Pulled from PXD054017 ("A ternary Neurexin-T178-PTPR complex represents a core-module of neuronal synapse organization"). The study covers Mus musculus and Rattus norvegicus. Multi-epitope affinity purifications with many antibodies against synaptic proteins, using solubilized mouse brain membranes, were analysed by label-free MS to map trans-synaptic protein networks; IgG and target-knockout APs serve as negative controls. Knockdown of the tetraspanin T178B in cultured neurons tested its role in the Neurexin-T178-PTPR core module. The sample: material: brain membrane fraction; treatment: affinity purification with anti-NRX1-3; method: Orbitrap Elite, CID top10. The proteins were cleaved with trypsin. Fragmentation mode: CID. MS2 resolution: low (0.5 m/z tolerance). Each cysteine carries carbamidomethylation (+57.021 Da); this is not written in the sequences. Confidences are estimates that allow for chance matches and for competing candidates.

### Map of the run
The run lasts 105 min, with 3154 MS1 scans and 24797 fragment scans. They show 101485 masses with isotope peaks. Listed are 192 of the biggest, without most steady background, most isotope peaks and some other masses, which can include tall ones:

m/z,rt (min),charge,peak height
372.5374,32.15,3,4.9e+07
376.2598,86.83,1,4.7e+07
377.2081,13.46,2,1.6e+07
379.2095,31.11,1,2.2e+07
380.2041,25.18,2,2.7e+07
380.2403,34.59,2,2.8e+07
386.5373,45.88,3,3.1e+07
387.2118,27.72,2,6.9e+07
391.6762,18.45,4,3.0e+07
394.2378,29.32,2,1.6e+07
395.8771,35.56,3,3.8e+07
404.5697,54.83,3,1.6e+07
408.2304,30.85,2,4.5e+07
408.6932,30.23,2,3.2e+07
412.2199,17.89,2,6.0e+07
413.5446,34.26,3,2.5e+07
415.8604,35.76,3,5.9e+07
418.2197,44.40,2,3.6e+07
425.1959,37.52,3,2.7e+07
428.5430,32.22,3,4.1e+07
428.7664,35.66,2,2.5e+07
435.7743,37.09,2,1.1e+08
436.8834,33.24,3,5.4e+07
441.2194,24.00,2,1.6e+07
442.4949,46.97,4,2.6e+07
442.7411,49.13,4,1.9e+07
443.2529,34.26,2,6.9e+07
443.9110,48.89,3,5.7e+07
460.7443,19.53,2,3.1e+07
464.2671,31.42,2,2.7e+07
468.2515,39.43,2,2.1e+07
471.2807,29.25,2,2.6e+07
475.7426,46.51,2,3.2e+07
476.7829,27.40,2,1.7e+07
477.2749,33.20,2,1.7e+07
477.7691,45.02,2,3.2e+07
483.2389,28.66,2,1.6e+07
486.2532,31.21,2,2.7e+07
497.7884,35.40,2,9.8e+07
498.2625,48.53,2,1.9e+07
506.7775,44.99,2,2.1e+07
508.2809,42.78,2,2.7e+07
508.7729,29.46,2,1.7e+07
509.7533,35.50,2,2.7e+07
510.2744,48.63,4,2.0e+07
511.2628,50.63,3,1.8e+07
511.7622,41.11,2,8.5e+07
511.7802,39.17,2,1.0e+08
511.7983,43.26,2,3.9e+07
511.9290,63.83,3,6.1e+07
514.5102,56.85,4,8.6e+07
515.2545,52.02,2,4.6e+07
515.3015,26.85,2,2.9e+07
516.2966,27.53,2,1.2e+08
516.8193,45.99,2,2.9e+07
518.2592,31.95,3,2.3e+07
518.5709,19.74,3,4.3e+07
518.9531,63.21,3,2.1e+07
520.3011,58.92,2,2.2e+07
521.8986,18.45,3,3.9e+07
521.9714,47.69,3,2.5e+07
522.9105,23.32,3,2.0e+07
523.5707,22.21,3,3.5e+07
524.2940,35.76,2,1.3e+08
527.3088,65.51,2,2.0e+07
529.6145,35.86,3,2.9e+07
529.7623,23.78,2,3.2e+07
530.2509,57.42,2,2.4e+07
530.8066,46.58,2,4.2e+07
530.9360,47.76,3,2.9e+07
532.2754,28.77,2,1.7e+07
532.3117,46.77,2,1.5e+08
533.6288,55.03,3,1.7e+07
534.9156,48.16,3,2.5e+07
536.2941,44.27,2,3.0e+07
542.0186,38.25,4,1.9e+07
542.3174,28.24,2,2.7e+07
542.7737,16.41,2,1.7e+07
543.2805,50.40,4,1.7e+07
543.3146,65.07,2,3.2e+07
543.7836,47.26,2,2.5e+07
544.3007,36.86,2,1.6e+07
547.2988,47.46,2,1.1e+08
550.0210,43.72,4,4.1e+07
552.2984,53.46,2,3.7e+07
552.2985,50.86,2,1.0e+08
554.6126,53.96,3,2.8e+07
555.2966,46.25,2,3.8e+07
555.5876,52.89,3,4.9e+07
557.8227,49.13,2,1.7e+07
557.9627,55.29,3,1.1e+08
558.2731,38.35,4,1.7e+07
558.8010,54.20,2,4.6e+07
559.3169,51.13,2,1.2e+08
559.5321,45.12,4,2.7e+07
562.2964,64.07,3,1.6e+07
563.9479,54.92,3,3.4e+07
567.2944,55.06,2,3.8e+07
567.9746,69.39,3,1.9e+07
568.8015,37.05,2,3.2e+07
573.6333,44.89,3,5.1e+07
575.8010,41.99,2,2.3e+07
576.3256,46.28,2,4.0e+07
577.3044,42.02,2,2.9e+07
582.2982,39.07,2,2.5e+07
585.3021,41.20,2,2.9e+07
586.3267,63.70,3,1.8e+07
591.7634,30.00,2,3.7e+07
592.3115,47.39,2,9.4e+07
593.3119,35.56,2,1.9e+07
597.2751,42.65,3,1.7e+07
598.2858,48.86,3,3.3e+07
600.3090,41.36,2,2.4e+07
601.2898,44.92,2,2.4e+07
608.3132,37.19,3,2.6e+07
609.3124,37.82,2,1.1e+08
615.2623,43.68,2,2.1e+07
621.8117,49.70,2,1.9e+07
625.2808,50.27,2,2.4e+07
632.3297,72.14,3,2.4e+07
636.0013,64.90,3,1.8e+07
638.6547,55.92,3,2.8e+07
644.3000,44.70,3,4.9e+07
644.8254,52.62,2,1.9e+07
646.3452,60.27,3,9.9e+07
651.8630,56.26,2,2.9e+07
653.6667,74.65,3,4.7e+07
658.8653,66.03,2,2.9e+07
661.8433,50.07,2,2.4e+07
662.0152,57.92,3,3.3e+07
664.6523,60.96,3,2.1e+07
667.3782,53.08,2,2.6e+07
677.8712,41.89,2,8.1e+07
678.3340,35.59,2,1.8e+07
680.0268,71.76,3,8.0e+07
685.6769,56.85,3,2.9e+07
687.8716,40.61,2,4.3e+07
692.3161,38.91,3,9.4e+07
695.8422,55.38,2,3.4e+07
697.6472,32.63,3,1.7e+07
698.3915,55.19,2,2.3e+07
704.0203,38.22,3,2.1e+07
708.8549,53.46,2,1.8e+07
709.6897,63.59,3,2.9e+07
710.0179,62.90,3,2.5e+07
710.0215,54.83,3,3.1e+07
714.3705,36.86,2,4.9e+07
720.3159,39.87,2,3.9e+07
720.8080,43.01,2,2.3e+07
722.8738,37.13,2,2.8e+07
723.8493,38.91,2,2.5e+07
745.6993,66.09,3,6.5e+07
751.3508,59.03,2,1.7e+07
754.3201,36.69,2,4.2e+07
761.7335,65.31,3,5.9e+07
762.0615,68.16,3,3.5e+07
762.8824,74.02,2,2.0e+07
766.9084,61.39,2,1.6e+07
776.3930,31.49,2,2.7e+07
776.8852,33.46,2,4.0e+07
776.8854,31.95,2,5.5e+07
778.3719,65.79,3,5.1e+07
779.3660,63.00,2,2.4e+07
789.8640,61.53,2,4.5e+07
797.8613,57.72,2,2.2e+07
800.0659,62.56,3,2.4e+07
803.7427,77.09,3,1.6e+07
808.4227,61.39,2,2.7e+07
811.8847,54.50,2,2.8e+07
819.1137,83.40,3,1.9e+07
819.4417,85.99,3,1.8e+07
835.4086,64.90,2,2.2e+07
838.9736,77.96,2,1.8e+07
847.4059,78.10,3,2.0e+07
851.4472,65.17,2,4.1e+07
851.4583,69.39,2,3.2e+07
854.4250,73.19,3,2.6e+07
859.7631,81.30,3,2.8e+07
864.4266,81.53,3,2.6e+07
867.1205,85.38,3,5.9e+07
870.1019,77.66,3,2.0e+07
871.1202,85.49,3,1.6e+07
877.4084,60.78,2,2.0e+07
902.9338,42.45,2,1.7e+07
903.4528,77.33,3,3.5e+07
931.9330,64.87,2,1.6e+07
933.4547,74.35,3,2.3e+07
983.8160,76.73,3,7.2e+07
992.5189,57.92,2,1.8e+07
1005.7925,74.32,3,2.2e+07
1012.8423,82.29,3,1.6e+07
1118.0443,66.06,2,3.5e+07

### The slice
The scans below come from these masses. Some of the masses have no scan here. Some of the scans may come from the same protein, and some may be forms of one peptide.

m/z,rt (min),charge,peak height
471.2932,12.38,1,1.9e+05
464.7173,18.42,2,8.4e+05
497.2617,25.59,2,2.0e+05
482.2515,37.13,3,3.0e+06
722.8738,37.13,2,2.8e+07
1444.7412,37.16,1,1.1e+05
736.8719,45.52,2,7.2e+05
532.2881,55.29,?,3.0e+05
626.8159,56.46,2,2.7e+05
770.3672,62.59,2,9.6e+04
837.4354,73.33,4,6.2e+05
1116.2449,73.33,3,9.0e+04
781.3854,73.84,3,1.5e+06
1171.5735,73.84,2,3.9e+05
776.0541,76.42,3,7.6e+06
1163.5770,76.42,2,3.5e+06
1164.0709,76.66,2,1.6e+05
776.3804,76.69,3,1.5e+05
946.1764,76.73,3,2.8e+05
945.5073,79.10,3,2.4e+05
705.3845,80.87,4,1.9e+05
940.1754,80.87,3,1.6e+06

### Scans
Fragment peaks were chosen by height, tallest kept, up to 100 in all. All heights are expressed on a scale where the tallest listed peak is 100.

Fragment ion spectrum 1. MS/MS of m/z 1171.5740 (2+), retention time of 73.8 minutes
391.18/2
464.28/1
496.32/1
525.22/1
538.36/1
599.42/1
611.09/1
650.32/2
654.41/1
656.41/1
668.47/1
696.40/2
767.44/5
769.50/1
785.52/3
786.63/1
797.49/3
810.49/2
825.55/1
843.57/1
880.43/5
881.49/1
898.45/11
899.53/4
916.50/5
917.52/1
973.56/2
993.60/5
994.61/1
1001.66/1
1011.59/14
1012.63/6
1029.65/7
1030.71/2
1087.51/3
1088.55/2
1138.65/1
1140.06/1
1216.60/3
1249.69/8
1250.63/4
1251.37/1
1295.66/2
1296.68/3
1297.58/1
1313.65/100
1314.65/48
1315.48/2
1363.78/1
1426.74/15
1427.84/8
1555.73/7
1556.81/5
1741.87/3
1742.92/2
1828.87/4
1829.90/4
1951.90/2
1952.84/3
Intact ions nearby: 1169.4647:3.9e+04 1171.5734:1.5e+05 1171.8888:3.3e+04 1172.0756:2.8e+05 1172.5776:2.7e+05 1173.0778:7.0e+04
Marked peaks: 391.18 (y3+), 538.36 (y4+), 696.40 (y6+), 810.49 (y7+), 1087.51 (y9+), 1216.60 (y10+), 1313.65 (y11+), 1426.74 (y12+), 1555.73 (y13+), 1741.87 (y14+), 1828.87 (y15+), 916.50 (b8+), 1029.65 (b9+), 1951.90 (b17+), 1295.66 (y11-H2O+), 1296.68 (y11-NH3+), 769.50 (b7-H2O+), 898.45 (b8-H2O+), 1011.59 (b9-H2O+), 917.52 (b8+ 13C), 1030.71 (b9+ 13C), 1088.55 (y9+ 13C), 1297.58 (y11-NH3+ 13C), 1314.65 (y11+ 13C), 1427.84 (y12+ 13C), 1556.81 (y13+ 13C), 1742.92 (y14+ 13C), 1829.90 (y15+ 13C), 1952.84 (b17+ 13C)
What it could be:
1. TSVLLSWEIPENYNSAM[Oxidation]PFK - near certain, 99%
Source protein: Receptor-type tyrosine-protein phosphatase delta (Ptprd, Q64487)

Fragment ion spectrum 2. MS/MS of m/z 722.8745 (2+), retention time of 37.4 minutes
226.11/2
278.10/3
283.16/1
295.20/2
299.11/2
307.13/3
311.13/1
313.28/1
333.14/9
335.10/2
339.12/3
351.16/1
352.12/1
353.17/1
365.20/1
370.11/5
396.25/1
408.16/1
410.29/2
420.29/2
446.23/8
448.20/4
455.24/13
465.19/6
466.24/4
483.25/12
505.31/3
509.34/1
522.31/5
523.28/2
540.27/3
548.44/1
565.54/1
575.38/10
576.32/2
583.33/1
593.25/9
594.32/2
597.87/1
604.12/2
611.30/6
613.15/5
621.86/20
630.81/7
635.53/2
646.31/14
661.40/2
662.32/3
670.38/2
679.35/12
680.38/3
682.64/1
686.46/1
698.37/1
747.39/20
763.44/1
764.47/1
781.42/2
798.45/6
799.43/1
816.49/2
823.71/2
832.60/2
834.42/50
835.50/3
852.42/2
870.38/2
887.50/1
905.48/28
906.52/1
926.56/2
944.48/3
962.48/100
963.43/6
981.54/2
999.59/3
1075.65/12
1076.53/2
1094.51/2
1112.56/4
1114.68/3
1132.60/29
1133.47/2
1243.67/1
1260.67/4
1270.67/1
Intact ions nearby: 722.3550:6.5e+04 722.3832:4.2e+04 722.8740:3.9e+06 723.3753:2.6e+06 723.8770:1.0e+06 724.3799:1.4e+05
Marked peaks: 333.14 (y3+), 446.23 (y4+), 575.38 (y5+), 646.31 (y6+), 747.39 (y7+), 834.42 (y8+), 905.48 (y9+), 962.48 (y10+), 1075.65 (y11+), 1132.60 (y12+), 1260.67 (y13+), 630.81 (y13++), 679.35 (y14++), 370.11 (b4+), 483.25 (b5+), 540.27 (b6+), 611.30 (b7+), 870.38 (b10+), 999.59 (b11+), 1112.56 (b12+), 816.49 (y8-H2O+), 944.48 (y10-H2O+), 1114.68 (y12-H2O+), 621.86 (y13-H2O++), 295.20 (b3-H2O+), 465.19 (b5-H2O+), 522.31 (b6-H2O+), 593.25 (b7-H2O+), 781.42 (b9-H2O+), 852.42 (b10-H2O+), 455.24 (a5+), 576.32 (y5+ 13C), 835.50 (y8+ 13C), 906.52 (y9+ 13C), 963.43 (y10+ 13C), 1076.53 (y11+ 13C), 1133.47 (y12+ 13C)
What it could be:
1. SPQGLGASTAEISAR - near certain, 99%
Source protein: Receptor-type tyrosine-protein phosphatase delta (Ptprd, Q64487)

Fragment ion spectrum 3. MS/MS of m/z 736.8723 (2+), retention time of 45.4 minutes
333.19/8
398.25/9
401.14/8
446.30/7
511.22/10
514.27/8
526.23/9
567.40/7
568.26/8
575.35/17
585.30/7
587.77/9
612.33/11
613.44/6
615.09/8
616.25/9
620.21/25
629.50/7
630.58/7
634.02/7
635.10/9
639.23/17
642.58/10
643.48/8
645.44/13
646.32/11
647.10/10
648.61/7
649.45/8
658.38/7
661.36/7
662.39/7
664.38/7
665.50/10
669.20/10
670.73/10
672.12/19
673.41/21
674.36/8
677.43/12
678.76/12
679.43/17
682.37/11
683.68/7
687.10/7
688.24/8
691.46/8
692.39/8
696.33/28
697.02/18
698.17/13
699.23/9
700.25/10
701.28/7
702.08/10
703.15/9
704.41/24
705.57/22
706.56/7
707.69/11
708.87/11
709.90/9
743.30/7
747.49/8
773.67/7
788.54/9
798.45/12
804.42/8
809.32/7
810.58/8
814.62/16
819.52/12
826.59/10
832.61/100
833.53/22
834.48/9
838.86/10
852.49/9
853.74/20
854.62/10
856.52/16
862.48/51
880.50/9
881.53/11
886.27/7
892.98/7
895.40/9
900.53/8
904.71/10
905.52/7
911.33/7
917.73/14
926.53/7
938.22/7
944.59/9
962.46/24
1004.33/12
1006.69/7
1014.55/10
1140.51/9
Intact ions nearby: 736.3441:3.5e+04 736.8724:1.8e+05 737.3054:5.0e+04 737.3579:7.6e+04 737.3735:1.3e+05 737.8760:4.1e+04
Relative to scan 2, this peptide measures about 28.00 Da heavier. Shared peaks include that scan's y3+, y4+, y5+, y7+, y10+ and y14++. Moved by the same mass: that scan's b4+ to 398.25, b5+ to 511.22, b6+ to 568.26, b7+ to 639.23, b12+ to 1140.51.
Marked peaks: 333.19 (y3+), 446.30 (y4+), 575.35 (y5+), 747.49 (y7+), 962.46 (y10+), 679.43 (y14++), 398.25 (b4+), 511.22 (b5+), 568.26 (b6+), 639.23 (b7+), 1140.51 (b12+), 809.32 (b9-H2O+)
What it could be:
1. [Formyl]-SPQGLGASTAEISAR - likely, 75%
2. S[Formyl]PQGLGASTAEISAR - long shot, 15%
Positional isomers that this scan does not fully resolve.
Source protein: Receptor-type tyrosine-protein phosphatase delta (Ptprd, Q64487)

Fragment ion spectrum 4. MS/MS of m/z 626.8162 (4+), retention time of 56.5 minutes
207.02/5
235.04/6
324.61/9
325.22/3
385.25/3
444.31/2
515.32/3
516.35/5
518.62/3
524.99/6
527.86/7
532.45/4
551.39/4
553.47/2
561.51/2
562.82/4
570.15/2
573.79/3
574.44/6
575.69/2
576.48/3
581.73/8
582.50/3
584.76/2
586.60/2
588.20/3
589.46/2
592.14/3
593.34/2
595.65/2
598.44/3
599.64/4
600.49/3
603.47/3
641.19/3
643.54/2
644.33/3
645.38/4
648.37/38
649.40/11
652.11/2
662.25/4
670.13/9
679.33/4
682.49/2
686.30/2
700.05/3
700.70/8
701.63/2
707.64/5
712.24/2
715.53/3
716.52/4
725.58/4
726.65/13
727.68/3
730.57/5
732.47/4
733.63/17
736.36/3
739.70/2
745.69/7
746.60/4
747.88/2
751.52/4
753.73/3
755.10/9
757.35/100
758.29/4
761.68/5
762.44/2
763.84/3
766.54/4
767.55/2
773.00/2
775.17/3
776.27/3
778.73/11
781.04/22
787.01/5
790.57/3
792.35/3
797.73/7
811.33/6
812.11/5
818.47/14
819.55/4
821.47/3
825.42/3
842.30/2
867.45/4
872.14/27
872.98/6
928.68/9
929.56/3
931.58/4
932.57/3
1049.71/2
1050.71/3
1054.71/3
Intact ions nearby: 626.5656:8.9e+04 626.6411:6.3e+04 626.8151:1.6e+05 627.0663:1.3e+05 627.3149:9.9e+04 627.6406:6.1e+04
Marked peaks: 551.39 (y5+), 648.37 (y6+), 324.61 (y6++), 818.47 (y8+), 931.58 (y9+), 733.63 (y20+++), 757.35 (y21+++), 781.04 (y22+++), 821.47 (b8+), 872.14 (b16++), 928.68 (b17++), 778.73 (b14-NH3++), 649.40 (y6+ 13C), 819.55 (y8+ 13C), 932.57 (y9+ 13C)
What it could be:
1. YAAVDGEDFKPHEILGIPSDTTK isolated at M+1 - near certain, 99%
Source protein: Receptor-type tyrosine-protein phosphatase delta (Ptprd, Q64487)

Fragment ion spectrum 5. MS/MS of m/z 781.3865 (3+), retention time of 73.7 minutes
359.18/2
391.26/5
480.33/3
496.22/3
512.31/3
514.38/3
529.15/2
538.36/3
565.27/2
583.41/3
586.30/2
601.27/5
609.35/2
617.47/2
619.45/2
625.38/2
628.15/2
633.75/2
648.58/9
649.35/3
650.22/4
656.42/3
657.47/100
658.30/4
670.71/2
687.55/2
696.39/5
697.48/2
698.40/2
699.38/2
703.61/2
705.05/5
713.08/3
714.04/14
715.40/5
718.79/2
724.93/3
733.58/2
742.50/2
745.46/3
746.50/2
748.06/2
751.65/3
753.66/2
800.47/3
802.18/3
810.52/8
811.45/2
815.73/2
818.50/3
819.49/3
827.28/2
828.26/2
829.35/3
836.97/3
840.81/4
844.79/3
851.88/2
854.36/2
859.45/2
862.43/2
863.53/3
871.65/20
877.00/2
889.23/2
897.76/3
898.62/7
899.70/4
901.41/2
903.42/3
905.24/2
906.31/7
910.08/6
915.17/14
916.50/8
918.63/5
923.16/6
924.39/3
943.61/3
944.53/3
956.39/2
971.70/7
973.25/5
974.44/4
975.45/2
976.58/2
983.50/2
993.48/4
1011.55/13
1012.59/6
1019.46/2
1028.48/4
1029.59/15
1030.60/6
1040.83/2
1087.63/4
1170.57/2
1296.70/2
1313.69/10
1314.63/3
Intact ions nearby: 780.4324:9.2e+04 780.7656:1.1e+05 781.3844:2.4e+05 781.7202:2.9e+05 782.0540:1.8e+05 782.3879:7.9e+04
The same neutral mass as scan 1, at another charge and at about the same time. Recurring here: that scan's b8+, b9+, y3+, y4+, y6+, y7+, y9+ and y11+.
Marked peaks: 391.26 (y3+), 538.36 (y4+), 609.35 (y5+), 696.39 (y6+), 810.52 (y7+), 1087.63 (y9+), 1313.69 (y11+), 657.47 (y11++), 714.04 (y12++), 871.65 (y14++), 915.17 (y15++), 514.38 (b5+), 916.50 (b8+), 1029.59 (b9+), 648.58 (y11-H2O++), 1011.55 (b9-H2O+), 697.48 (y6+ 13C), 811.45 (y7+ 13C), 1012.59 (b9-H2O+ 13C), 1030.60 (b9+ 13C), 1314.63 (y11+ 13C)
What it could be:
1. TSVLLSWEIPENYNSAM[Oxidation]PFK - near certain, 99%
Source protein: Receptor-type tyrosine-protein phosphatase delta (Ptprd, Q64487)

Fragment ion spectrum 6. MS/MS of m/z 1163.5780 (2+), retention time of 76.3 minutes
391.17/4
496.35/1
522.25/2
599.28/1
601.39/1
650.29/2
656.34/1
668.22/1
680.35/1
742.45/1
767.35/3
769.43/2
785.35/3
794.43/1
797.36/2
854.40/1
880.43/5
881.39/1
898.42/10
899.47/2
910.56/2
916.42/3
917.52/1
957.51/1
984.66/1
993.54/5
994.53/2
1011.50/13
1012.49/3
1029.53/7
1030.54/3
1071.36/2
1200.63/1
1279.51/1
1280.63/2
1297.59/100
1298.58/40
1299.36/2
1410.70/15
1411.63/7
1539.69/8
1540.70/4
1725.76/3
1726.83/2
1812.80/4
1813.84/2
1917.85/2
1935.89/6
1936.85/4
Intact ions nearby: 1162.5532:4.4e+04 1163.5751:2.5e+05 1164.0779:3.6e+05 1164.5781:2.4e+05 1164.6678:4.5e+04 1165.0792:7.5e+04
Relative to scan 1, this peptide measures about 15.99 Da lighter. Recurring here: that scan's b8+, b9+ and y3+. Shifted by that mass: that scan's b17+ to 1935.89, y4+ to 522.25, y6+ to 680.35, y7+ to 794.43, y9+ to 1071.36.
Marked peaks: 391.17 (y3+), 522.25 (y4+), 680.35 (y6+), 794.43 (y7+), 957.51 (y8+), 1071.36 (y9+), 1297.59 (y11+), 1410.70 (y12+), 1539.69 (y13+), 1725.76 (y14+), 1812.80 (y15+), 916.42 (b8+), 1029.53 (b9+), 1935.89 (b17+), 1279.51 (y11-H2O+), 769.43 (b7-H2O+), 898.42 (b8-H2O+), 1011.50 (b9-H2O+), 1917.85 (b17-H2O+), 899.47 (b8-H2O+ 13C), 917.52 (b8+ 13C), 1030.54 (b9+ 13C), 1298.58 (y11+ 13C), 1411.63 (y12+ 13C), 1540.70 (y13+ 13C), 1726.83 (y14+ 13C), 1813.84 (y15+ 13C), 1936.85 (b17+ 13C)
What it could be:
1. TSVLLSWEIPENYNSAMPFK - near certain, 99%
Source protein: Receptor-type tyrosine-protein phosphatase delta (Ptprd, Q64487)

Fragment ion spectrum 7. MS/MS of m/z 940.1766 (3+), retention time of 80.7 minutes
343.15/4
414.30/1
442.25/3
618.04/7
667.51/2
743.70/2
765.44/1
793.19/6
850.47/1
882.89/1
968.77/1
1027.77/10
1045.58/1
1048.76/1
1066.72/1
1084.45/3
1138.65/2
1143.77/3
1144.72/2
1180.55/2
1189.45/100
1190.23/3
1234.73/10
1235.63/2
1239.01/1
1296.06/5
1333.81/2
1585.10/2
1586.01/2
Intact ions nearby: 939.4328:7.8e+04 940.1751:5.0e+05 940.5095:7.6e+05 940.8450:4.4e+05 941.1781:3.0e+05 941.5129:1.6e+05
Marked peaks: 1066.72 (y10+), 1234.73 (y12+), 618.04 (y12++), 1333.81 (y13+), 1027.77 (y19++), 1084.45 (y20++), 1189.45 (y22++), 1296.06 (y24++), 343.15 (b3+), 442.25 (b4+), 743.70 (b13++), 1585.10 (b14+), 1235.63 (y12+ 13C), 1586.01 (b14+ 13C)
What it could be:
1. DINVPLLPMEHLIVPADTSMTLTGLK - very likely, 90%
Source protein: Receptor-type tyrosine-protein phosphatase delta (Ptprd, Q64487)

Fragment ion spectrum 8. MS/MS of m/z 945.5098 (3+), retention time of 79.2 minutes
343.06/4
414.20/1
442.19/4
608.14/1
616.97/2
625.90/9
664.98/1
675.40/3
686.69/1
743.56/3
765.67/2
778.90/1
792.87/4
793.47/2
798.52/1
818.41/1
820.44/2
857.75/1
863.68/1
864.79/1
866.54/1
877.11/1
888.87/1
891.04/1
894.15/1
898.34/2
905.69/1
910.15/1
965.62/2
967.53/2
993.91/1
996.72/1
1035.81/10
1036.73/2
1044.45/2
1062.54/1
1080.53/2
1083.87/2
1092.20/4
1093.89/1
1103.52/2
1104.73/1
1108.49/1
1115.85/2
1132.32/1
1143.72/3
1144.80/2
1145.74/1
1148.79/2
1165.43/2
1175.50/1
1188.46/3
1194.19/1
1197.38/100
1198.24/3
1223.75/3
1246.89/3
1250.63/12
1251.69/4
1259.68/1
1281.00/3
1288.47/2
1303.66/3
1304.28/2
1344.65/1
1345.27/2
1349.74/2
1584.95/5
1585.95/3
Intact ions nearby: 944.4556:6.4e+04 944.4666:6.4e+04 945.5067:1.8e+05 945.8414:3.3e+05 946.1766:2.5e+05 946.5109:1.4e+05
Compared with scan 7, this peptide measures about 16.00 Da heavier. Shared peaks include scan 7's b3+, b4+, b13++ and b14+. Moved by the same mass, divided by the ion's charge: scan 7's y12+ to 1250.63, y12++ to 625.90, y13+ to 1349.74, y19++ to 1035.81, y20++ to 1092.20.
Marked peaks: 1250.63 (y12+), 625.90 (y12++), 1349.74 (y13+), 675.40 (y13++), 1035.81 (y19++), 1092.20 (y20++), 1148.79 (y21++), 1197.38 (y22++), 1246.89 (y23++), 1303.66 (y24++), 343.06 (b3+), 442.19 (b4+), 765.67 (b7+), 743.56 (b13++), 1584.95 (b14+), 1143.72 (b21-H2O++), 1251.69 (y12+ 13C), 1585.95 (b14+ 13C)
What it could be:
1. DINVPLLPMEHLIVPADTSM[Oxidation]TLTGLK - near certain, 99%
Source protein: Receptor-type tyrosine-protein phosphatase delta (Ptprd, Q64487)

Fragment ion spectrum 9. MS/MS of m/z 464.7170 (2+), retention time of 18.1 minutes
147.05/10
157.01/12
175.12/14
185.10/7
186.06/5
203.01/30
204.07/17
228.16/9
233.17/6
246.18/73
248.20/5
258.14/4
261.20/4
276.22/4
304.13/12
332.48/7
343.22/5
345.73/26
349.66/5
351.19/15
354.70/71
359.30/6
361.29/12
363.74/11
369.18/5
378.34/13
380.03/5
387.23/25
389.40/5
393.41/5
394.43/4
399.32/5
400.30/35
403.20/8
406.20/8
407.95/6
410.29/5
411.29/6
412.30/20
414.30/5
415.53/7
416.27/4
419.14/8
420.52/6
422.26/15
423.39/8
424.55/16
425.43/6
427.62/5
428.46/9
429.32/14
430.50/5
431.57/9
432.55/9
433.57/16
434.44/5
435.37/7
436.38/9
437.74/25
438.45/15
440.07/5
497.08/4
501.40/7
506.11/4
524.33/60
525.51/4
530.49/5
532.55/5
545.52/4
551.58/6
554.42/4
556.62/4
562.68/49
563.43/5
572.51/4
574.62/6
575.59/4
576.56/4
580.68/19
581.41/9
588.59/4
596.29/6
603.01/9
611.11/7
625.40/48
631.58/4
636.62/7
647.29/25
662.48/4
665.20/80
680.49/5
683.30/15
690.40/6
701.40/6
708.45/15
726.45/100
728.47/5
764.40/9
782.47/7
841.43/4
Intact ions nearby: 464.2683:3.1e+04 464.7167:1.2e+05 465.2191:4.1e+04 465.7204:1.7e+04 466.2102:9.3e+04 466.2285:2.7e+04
Marked peaks: 147.05 (y1+), 246.18 (y2+), 361.29 (y3+), 524.33 (y4+), 625.40 (y5+), 726.45 (y6+), 363.74 (y6++), 841.43 (y7+), 203.01 (b2+), 304.13 (b3+), 683.30 (b6+), 228.16 (y2-H2O+), 343.22 (y3-H2O+), 185.10 (b2-H2O+), 387.23 (b4-H2O+), 665.20 (b6-H2O+), 764.40 (b7-H2O+), 175.12 (a2+), 276.22 (a3+), 525.51 (y4+ 13C)
What it could be:
1. SDTTYDVK - near certain, 99%
Source protein: Receptor-type tyrosine-protein phosphatase delta (Ptprd, Q64487)

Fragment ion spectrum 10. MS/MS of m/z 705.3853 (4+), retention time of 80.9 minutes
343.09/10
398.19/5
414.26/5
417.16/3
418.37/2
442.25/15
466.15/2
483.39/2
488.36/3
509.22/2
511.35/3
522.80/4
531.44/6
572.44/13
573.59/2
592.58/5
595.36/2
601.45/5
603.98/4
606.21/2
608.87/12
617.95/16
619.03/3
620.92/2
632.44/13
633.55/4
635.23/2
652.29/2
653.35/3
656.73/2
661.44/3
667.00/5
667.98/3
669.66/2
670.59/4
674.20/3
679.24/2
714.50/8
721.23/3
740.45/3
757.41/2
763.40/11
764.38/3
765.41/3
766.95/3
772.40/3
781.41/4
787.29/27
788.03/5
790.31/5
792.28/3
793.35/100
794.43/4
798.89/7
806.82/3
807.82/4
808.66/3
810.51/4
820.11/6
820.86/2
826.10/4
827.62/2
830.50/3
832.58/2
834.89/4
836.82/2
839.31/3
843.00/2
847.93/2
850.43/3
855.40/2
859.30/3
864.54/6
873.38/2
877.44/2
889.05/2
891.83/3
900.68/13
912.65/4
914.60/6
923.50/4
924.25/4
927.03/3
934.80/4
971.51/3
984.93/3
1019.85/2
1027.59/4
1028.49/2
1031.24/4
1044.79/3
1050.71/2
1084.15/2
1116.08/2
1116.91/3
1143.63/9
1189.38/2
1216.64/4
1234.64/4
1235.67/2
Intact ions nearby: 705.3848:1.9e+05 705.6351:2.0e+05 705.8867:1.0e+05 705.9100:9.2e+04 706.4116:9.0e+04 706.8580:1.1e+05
The same neutral mass as scan 7, in a different charge state and at about the same time. Shared peaks include scan 7's b3+, b4+, y12+ and y12++.
Marked peaks: 531.44 (y5+), 632.44 (y6+), 763.40 (y7+), 850.43 (y8+), 1234.64 (y12+), 617.95 (y12++), 343.09 (b3+), 442.25 (b4+), 652.29 (b6+), 787.29 (y22-H2O+++), 793.35 (b14++ or y22+++), 633.55 (y6+ 13C), 764.38 (y7+ 13C), 1235.67 (y12+ 13C)
What it could be:
1. DINVPLLPMEHLIVPADTSMTLTGLK - near certain, 99%
Source protein: Receptor-type tyrosine-protein phosphatase delta (Ptprd, Q64487)

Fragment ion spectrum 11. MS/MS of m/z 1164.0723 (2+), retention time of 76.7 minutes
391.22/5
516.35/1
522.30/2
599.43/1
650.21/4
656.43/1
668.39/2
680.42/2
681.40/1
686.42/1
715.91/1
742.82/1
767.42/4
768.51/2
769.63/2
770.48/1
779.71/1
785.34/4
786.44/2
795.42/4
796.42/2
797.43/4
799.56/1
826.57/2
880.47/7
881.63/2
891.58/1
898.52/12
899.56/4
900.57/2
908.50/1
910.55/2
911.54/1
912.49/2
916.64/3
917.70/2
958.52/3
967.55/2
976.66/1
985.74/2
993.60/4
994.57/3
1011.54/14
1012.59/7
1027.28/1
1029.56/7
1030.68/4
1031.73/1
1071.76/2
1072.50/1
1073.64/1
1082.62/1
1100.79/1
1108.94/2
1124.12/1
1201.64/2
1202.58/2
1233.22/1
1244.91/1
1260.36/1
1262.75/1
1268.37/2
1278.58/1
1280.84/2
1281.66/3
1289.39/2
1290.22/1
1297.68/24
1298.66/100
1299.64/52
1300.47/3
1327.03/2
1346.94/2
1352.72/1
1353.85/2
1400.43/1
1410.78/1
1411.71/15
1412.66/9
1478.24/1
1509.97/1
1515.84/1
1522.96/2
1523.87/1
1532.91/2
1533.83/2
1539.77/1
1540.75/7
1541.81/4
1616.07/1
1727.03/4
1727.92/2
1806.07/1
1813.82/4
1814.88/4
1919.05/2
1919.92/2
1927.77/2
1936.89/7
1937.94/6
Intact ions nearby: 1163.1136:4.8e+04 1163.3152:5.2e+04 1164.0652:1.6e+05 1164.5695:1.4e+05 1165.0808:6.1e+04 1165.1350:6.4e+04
Relative to scan 6, this peptide measures about 0.99 Da heavier. The peaks in common include scan 6's b8+, b9+, y3+ and y6+.
Marked peaks: 391.22 (y3+), 680.42 (y6+), 795.42 (y7+), 958.52 (y8+), 1201.64 (y10+), 1298.66 (y11+), 1411.71 (y12+), 1540.75 (y13+), 1813.82 (y15+), 916.64 (b8+), 1029.56 (b9+), 1936.89 (b17+), 1281.66 (y11-NH3+), 898.52 (b8-H2O+), 1011.54 (b9-H2O+ or y17-H2O++), 681.40 (y6+ 13C), 796.42 (y7+ 13C), 899.56 (b8-H2O+ 13C), 917.70 (b8+ 13C), 1030.68 (b9+ 13C), 1299.64 (y11+ 13C), 1412.66 (y12+ 13C), 1541.81 (y13+ 13C), 1814.88 (y15+ 13C), 1937.94 (b17+ 13C)
What it could be:
1. TSVLLSWEIPENYN[Deamidated]SAMPFK - very likely, 85%
2. TSVLLSWEIPEN[Deamidated]YNSAMPFK - long shot, 10%
Positional isomers that this scan does not fully resolve.
Source protein: Receptor-type tyrosine-protein phosphatase delta (Ptprd, Q64487)

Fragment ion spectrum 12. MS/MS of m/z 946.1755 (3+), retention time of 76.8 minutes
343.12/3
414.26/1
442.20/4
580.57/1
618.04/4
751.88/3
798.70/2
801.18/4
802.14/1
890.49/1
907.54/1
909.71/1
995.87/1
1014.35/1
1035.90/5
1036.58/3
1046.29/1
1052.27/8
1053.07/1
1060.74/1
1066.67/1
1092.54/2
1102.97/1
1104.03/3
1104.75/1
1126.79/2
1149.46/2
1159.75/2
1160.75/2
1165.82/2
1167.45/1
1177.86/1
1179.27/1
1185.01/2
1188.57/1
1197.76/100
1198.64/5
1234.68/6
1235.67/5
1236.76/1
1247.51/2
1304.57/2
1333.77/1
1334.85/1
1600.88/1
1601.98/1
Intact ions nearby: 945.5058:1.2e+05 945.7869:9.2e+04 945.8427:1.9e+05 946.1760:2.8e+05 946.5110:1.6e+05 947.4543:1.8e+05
Marked peaks: 1234.68 (y12+), 618.04 (y12++), 1035.90 (y19++), 798.70 (y22+++), 343.12 (b3+), 442.20 (b4+), 751.88 (b13++), 1600.88 (b14+), 801.18 (b14++), 1036.58 (b19++), 1235.67 (y12+ 13C), 1601.98 (b14+ 13C)
What it could be:
1. DINVPLLPM[Oxidation]EHLIVPADTSMTLTGLK isolated at M+2 - very likely, 85%
Source protein: Receptor-type tyrosine-protein phosphatase delta (Ptprd, Q64487)

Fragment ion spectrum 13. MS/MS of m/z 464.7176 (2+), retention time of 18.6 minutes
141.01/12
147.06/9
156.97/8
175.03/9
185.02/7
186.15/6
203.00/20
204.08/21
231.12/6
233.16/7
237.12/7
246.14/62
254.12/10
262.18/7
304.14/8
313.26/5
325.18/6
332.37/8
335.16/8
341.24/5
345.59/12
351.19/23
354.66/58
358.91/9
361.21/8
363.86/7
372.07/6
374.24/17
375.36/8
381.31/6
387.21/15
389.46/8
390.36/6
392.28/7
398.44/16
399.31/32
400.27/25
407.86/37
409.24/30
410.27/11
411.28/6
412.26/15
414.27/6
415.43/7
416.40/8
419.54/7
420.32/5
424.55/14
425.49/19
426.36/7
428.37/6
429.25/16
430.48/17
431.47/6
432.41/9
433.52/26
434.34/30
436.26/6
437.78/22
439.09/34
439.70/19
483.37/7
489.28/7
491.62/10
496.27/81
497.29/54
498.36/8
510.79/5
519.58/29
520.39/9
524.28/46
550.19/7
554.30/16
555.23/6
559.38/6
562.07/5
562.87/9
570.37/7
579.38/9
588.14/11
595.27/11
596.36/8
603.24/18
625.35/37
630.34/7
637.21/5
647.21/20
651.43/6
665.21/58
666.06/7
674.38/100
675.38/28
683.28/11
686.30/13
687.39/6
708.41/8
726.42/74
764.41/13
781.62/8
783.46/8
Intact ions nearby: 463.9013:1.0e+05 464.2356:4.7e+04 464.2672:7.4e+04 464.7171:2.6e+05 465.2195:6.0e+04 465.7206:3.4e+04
The same precursor as scan 9. Recurring here: that scan's b3+, b6+, y1+, y2+, y3+, y4+, y5+ and y6+.
Marked peaks: 147.06 (y1+), 246.14 (y2+), 361.21 (y3+), 524.28 (y4+), 625.35 (y5+), 726.42 (y6+), 203.00 (b2+), 304.14 (b3+), 683.28 (b6+), 708.41 (y6-H2O+), 185.02 (b2-H2O+), 387.21 (b4-H2O+), 550.19 (b5-H2O+), 665.21 (b6-H2O+), 764.41 (b7-H2O+), 175.03 (a2+), 666.06 (b6-H2O+ 13C)
What it could be:
1. SDTTYDVK - near certain, 99%
Source protein: Receptor-type tyrosine-protein phosphatase delta (Ptprd, Q64487)

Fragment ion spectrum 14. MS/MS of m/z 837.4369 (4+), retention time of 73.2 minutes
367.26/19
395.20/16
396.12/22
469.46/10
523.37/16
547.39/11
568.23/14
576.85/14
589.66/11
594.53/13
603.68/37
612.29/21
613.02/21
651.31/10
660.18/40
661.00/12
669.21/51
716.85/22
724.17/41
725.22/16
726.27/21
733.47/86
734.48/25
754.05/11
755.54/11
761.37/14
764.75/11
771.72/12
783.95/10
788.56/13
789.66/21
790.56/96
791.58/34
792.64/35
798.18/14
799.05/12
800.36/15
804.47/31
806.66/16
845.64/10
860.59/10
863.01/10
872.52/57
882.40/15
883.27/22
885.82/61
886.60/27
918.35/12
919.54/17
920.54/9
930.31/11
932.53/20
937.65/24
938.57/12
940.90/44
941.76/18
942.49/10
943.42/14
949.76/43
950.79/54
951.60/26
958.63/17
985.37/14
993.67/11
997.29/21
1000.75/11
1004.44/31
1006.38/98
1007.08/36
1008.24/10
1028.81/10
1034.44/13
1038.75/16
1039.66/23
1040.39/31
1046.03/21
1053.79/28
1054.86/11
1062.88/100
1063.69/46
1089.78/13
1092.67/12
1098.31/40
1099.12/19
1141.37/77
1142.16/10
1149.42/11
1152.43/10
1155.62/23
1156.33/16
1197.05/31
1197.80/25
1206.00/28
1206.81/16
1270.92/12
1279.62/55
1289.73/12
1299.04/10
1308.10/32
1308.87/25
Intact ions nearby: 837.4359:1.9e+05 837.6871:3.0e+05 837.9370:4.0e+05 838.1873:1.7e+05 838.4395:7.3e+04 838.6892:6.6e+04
Marked peaks: 395.20 (y3+), 523.37 (y4+), 733.47 (y6+), 790.56 (y7+), 724.17 (y13++), 792.64 (y14++), 885.82 (y15++), 949.76 (y16++), 1006.38 (y17++), 1062.88 (y18++), 1098.31 (y19++), 576.85 (b10++), 612.29 (b11++), 669.21 (b12++), 789.66 (b14++), 882.40 (b15++), 950.79 (b16++), 1279.62 (b22++), 1308.10 (b23++), 469.46 (b8++ or y8++), 804.47 (y21+++ or b21+++), 919.54 (b8-H2O+ or y8-H2O+), 937.65 (y8+ or b8+), 1206.00 (y21++ or b21++), 734.48 (y6+ 13C), 791.58 (y7+ 13C)
What it could be:
1. LVINHTQMNTALIQWHPPVDTFGPLQGYR - near certain, 99%
Source protein: Receptor-type tyrosine-protein phosphatase delta (Ptprd, Q64487)

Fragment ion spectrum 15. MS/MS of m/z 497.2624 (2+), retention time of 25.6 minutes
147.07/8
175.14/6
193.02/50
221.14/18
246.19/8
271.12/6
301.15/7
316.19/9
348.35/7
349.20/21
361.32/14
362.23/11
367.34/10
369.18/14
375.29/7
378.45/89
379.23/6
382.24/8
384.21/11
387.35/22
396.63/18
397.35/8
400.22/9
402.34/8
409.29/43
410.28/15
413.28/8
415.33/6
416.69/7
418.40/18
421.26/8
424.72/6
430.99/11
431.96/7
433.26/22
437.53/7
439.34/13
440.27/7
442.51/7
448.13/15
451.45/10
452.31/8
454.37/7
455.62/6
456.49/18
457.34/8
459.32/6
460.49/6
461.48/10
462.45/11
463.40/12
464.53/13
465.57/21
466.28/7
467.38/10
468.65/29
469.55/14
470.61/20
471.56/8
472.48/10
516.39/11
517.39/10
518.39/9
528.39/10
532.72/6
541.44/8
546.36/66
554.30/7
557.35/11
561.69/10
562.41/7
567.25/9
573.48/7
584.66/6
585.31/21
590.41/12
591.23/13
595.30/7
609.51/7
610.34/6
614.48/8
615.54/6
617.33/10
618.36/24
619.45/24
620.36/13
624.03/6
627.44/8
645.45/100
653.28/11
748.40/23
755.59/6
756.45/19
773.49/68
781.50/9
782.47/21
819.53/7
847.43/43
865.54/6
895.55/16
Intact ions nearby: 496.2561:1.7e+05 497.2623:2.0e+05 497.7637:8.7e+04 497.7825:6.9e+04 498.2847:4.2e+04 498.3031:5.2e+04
Marked peaks: 147.07 (y1+), 246.19 (y2+), 409.29 (y3+), 546.36 (y4+), 645.45 (y5+), 773.49 (y6+), 387.35 (y6++), 221.14 (b2+), 349.20 (b3+), 585.31 (b5+), 748.40 (b6+), 847.43 (b7+), 756.45 (y6-NH3+), 193.02 (a2+), 410.28 (y3+ 13C)
What it could be:
1. GYQVHYVK - near certain, 99%
Source protein: Receptor-type tyrosine-protein phosphatase delta (Ptprd, Q64487)

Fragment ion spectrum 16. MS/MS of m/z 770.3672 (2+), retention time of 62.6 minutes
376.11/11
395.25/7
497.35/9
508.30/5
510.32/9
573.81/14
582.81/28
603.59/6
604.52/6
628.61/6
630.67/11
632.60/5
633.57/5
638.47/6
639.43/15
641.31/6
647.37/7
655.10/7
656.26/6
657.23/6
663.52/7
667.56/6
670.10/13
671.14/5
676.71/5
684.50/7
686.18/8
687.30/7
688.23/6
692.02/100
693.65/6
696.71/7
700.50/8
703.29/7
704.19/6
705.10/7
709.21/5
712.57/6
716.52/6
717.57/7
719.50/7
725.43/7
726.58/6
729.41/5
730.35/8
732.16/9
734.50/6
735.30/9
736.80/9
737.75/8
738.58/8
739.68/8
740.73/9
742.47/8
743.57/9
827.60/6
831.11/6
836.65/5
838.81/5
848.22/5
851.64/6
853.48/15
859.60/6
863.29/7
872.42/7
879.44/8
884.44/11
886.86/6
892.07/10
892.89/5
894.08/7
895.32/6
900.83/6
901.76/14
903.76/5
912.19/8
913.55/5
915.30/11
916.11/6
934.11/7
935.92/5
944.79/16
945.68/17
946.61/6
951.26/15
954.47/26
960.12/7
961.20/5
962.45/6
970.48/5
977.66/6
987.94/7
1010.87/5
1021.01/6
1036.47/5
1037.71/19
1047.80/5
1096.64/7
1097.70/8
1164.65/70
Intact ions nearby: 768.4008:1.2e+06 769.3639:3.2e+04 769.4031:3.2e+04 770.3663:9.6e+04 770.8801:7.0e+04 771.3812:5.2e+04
Marked peaks: 510.32 (y4+), 639.43 (y5+), 853.48 (y7+), 954.47 (y8+), 1164.65 (y10+), 582.81 (y10++), 376.11 (b3+), 734.50 (y6-H2O+), 573.81 (y10-H2O++)
What it could be:
1. DMEPLTTLEFSEK - near certain, 99%
Source protein: Receptor-type tyrosine-protein phosphatase delta (Ptprd, Q64487)

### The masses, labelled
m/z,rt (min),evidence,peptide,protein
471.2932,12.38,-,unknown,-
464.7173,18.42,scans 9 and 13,SDTTYDVK,Ptprd
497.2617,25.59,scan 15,GYQVHYVK,Ptprd
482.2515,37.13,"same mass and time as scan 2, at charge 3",SPQGLGASTAEISAR,Ptprd
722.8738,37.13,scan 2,SPQGLGASTAEISAR,Ptprd
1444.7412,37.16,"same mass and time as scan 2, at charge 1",SPQGLGASTAEISAR,Ptprd
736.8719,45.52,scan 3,[Formyl]-SPQGLGASTAEISAR (site uncertain),Ptprd
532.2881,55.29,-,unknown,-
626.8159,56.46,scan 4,YAAVDGEDFKPHEILGIPSDTTK isolated at M+1,Ptprd
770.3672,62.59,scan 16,DMEPLTTLEFSEK,Ptprd
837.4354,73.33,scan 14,LVINHTQMNTALIQWHPPVDTFGPLQGYR,Ptprd
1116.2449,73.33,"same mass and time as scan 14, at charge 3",LVINHTQMNTALIQWHPPVDTFGPLQGYR,Ptprd
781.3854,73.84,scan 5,TSVLLSWEIPENYNSAM[Oxidation]PFK,Ptprd
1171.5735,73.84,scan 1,TSVLLSWEIPENYNSAM[Oxidation]PFK,Ptprd
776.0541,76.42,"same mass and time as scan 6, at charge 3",TSVLLSWEIPENYNSAMPFK,Ptprd
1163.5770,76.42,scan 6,TSVLLSWEIPENYNSAMPFK,Ptprd
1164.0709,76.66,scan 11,TSVLLSWEIPENYN[Deamidated]SAMPFK (site uncertain),Ptprd
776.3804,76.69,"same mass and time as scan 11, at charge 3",TSVLLSWEIPENYN[Deamidated]SAMPFK (site uncertain),Ptprd
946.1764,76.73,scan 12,DINVPLLPM[Oxidation]EHLIVPADTSMTLTGLK isolated at M+2,Ptprd
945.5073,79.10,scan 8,DINVPLLPMEHLIVPADTSM[Oxidation]TLTGLK,Ptprd
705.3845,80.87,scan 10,DINVPLLPMEHLIVPADTSMTLTGLK,Ptprd
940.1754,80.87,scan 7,DINVPLLPMEHLIVPADTSMTLTGLK,Ptprd

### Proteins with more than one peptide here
- Scans 1, 2, 3, 4, 5, 6, 7, 8, 9, 10, 11, 12, 13, 14, 15 and 16: 8 peptides of Receptor-type tyrosine-protein phosphatase delta (Ptprd, Q64487). These scans cover residues 589-603, 649-671, 746-753, 829-857, 864-876, 960-993 and 1032-1051 of its 1912 residues.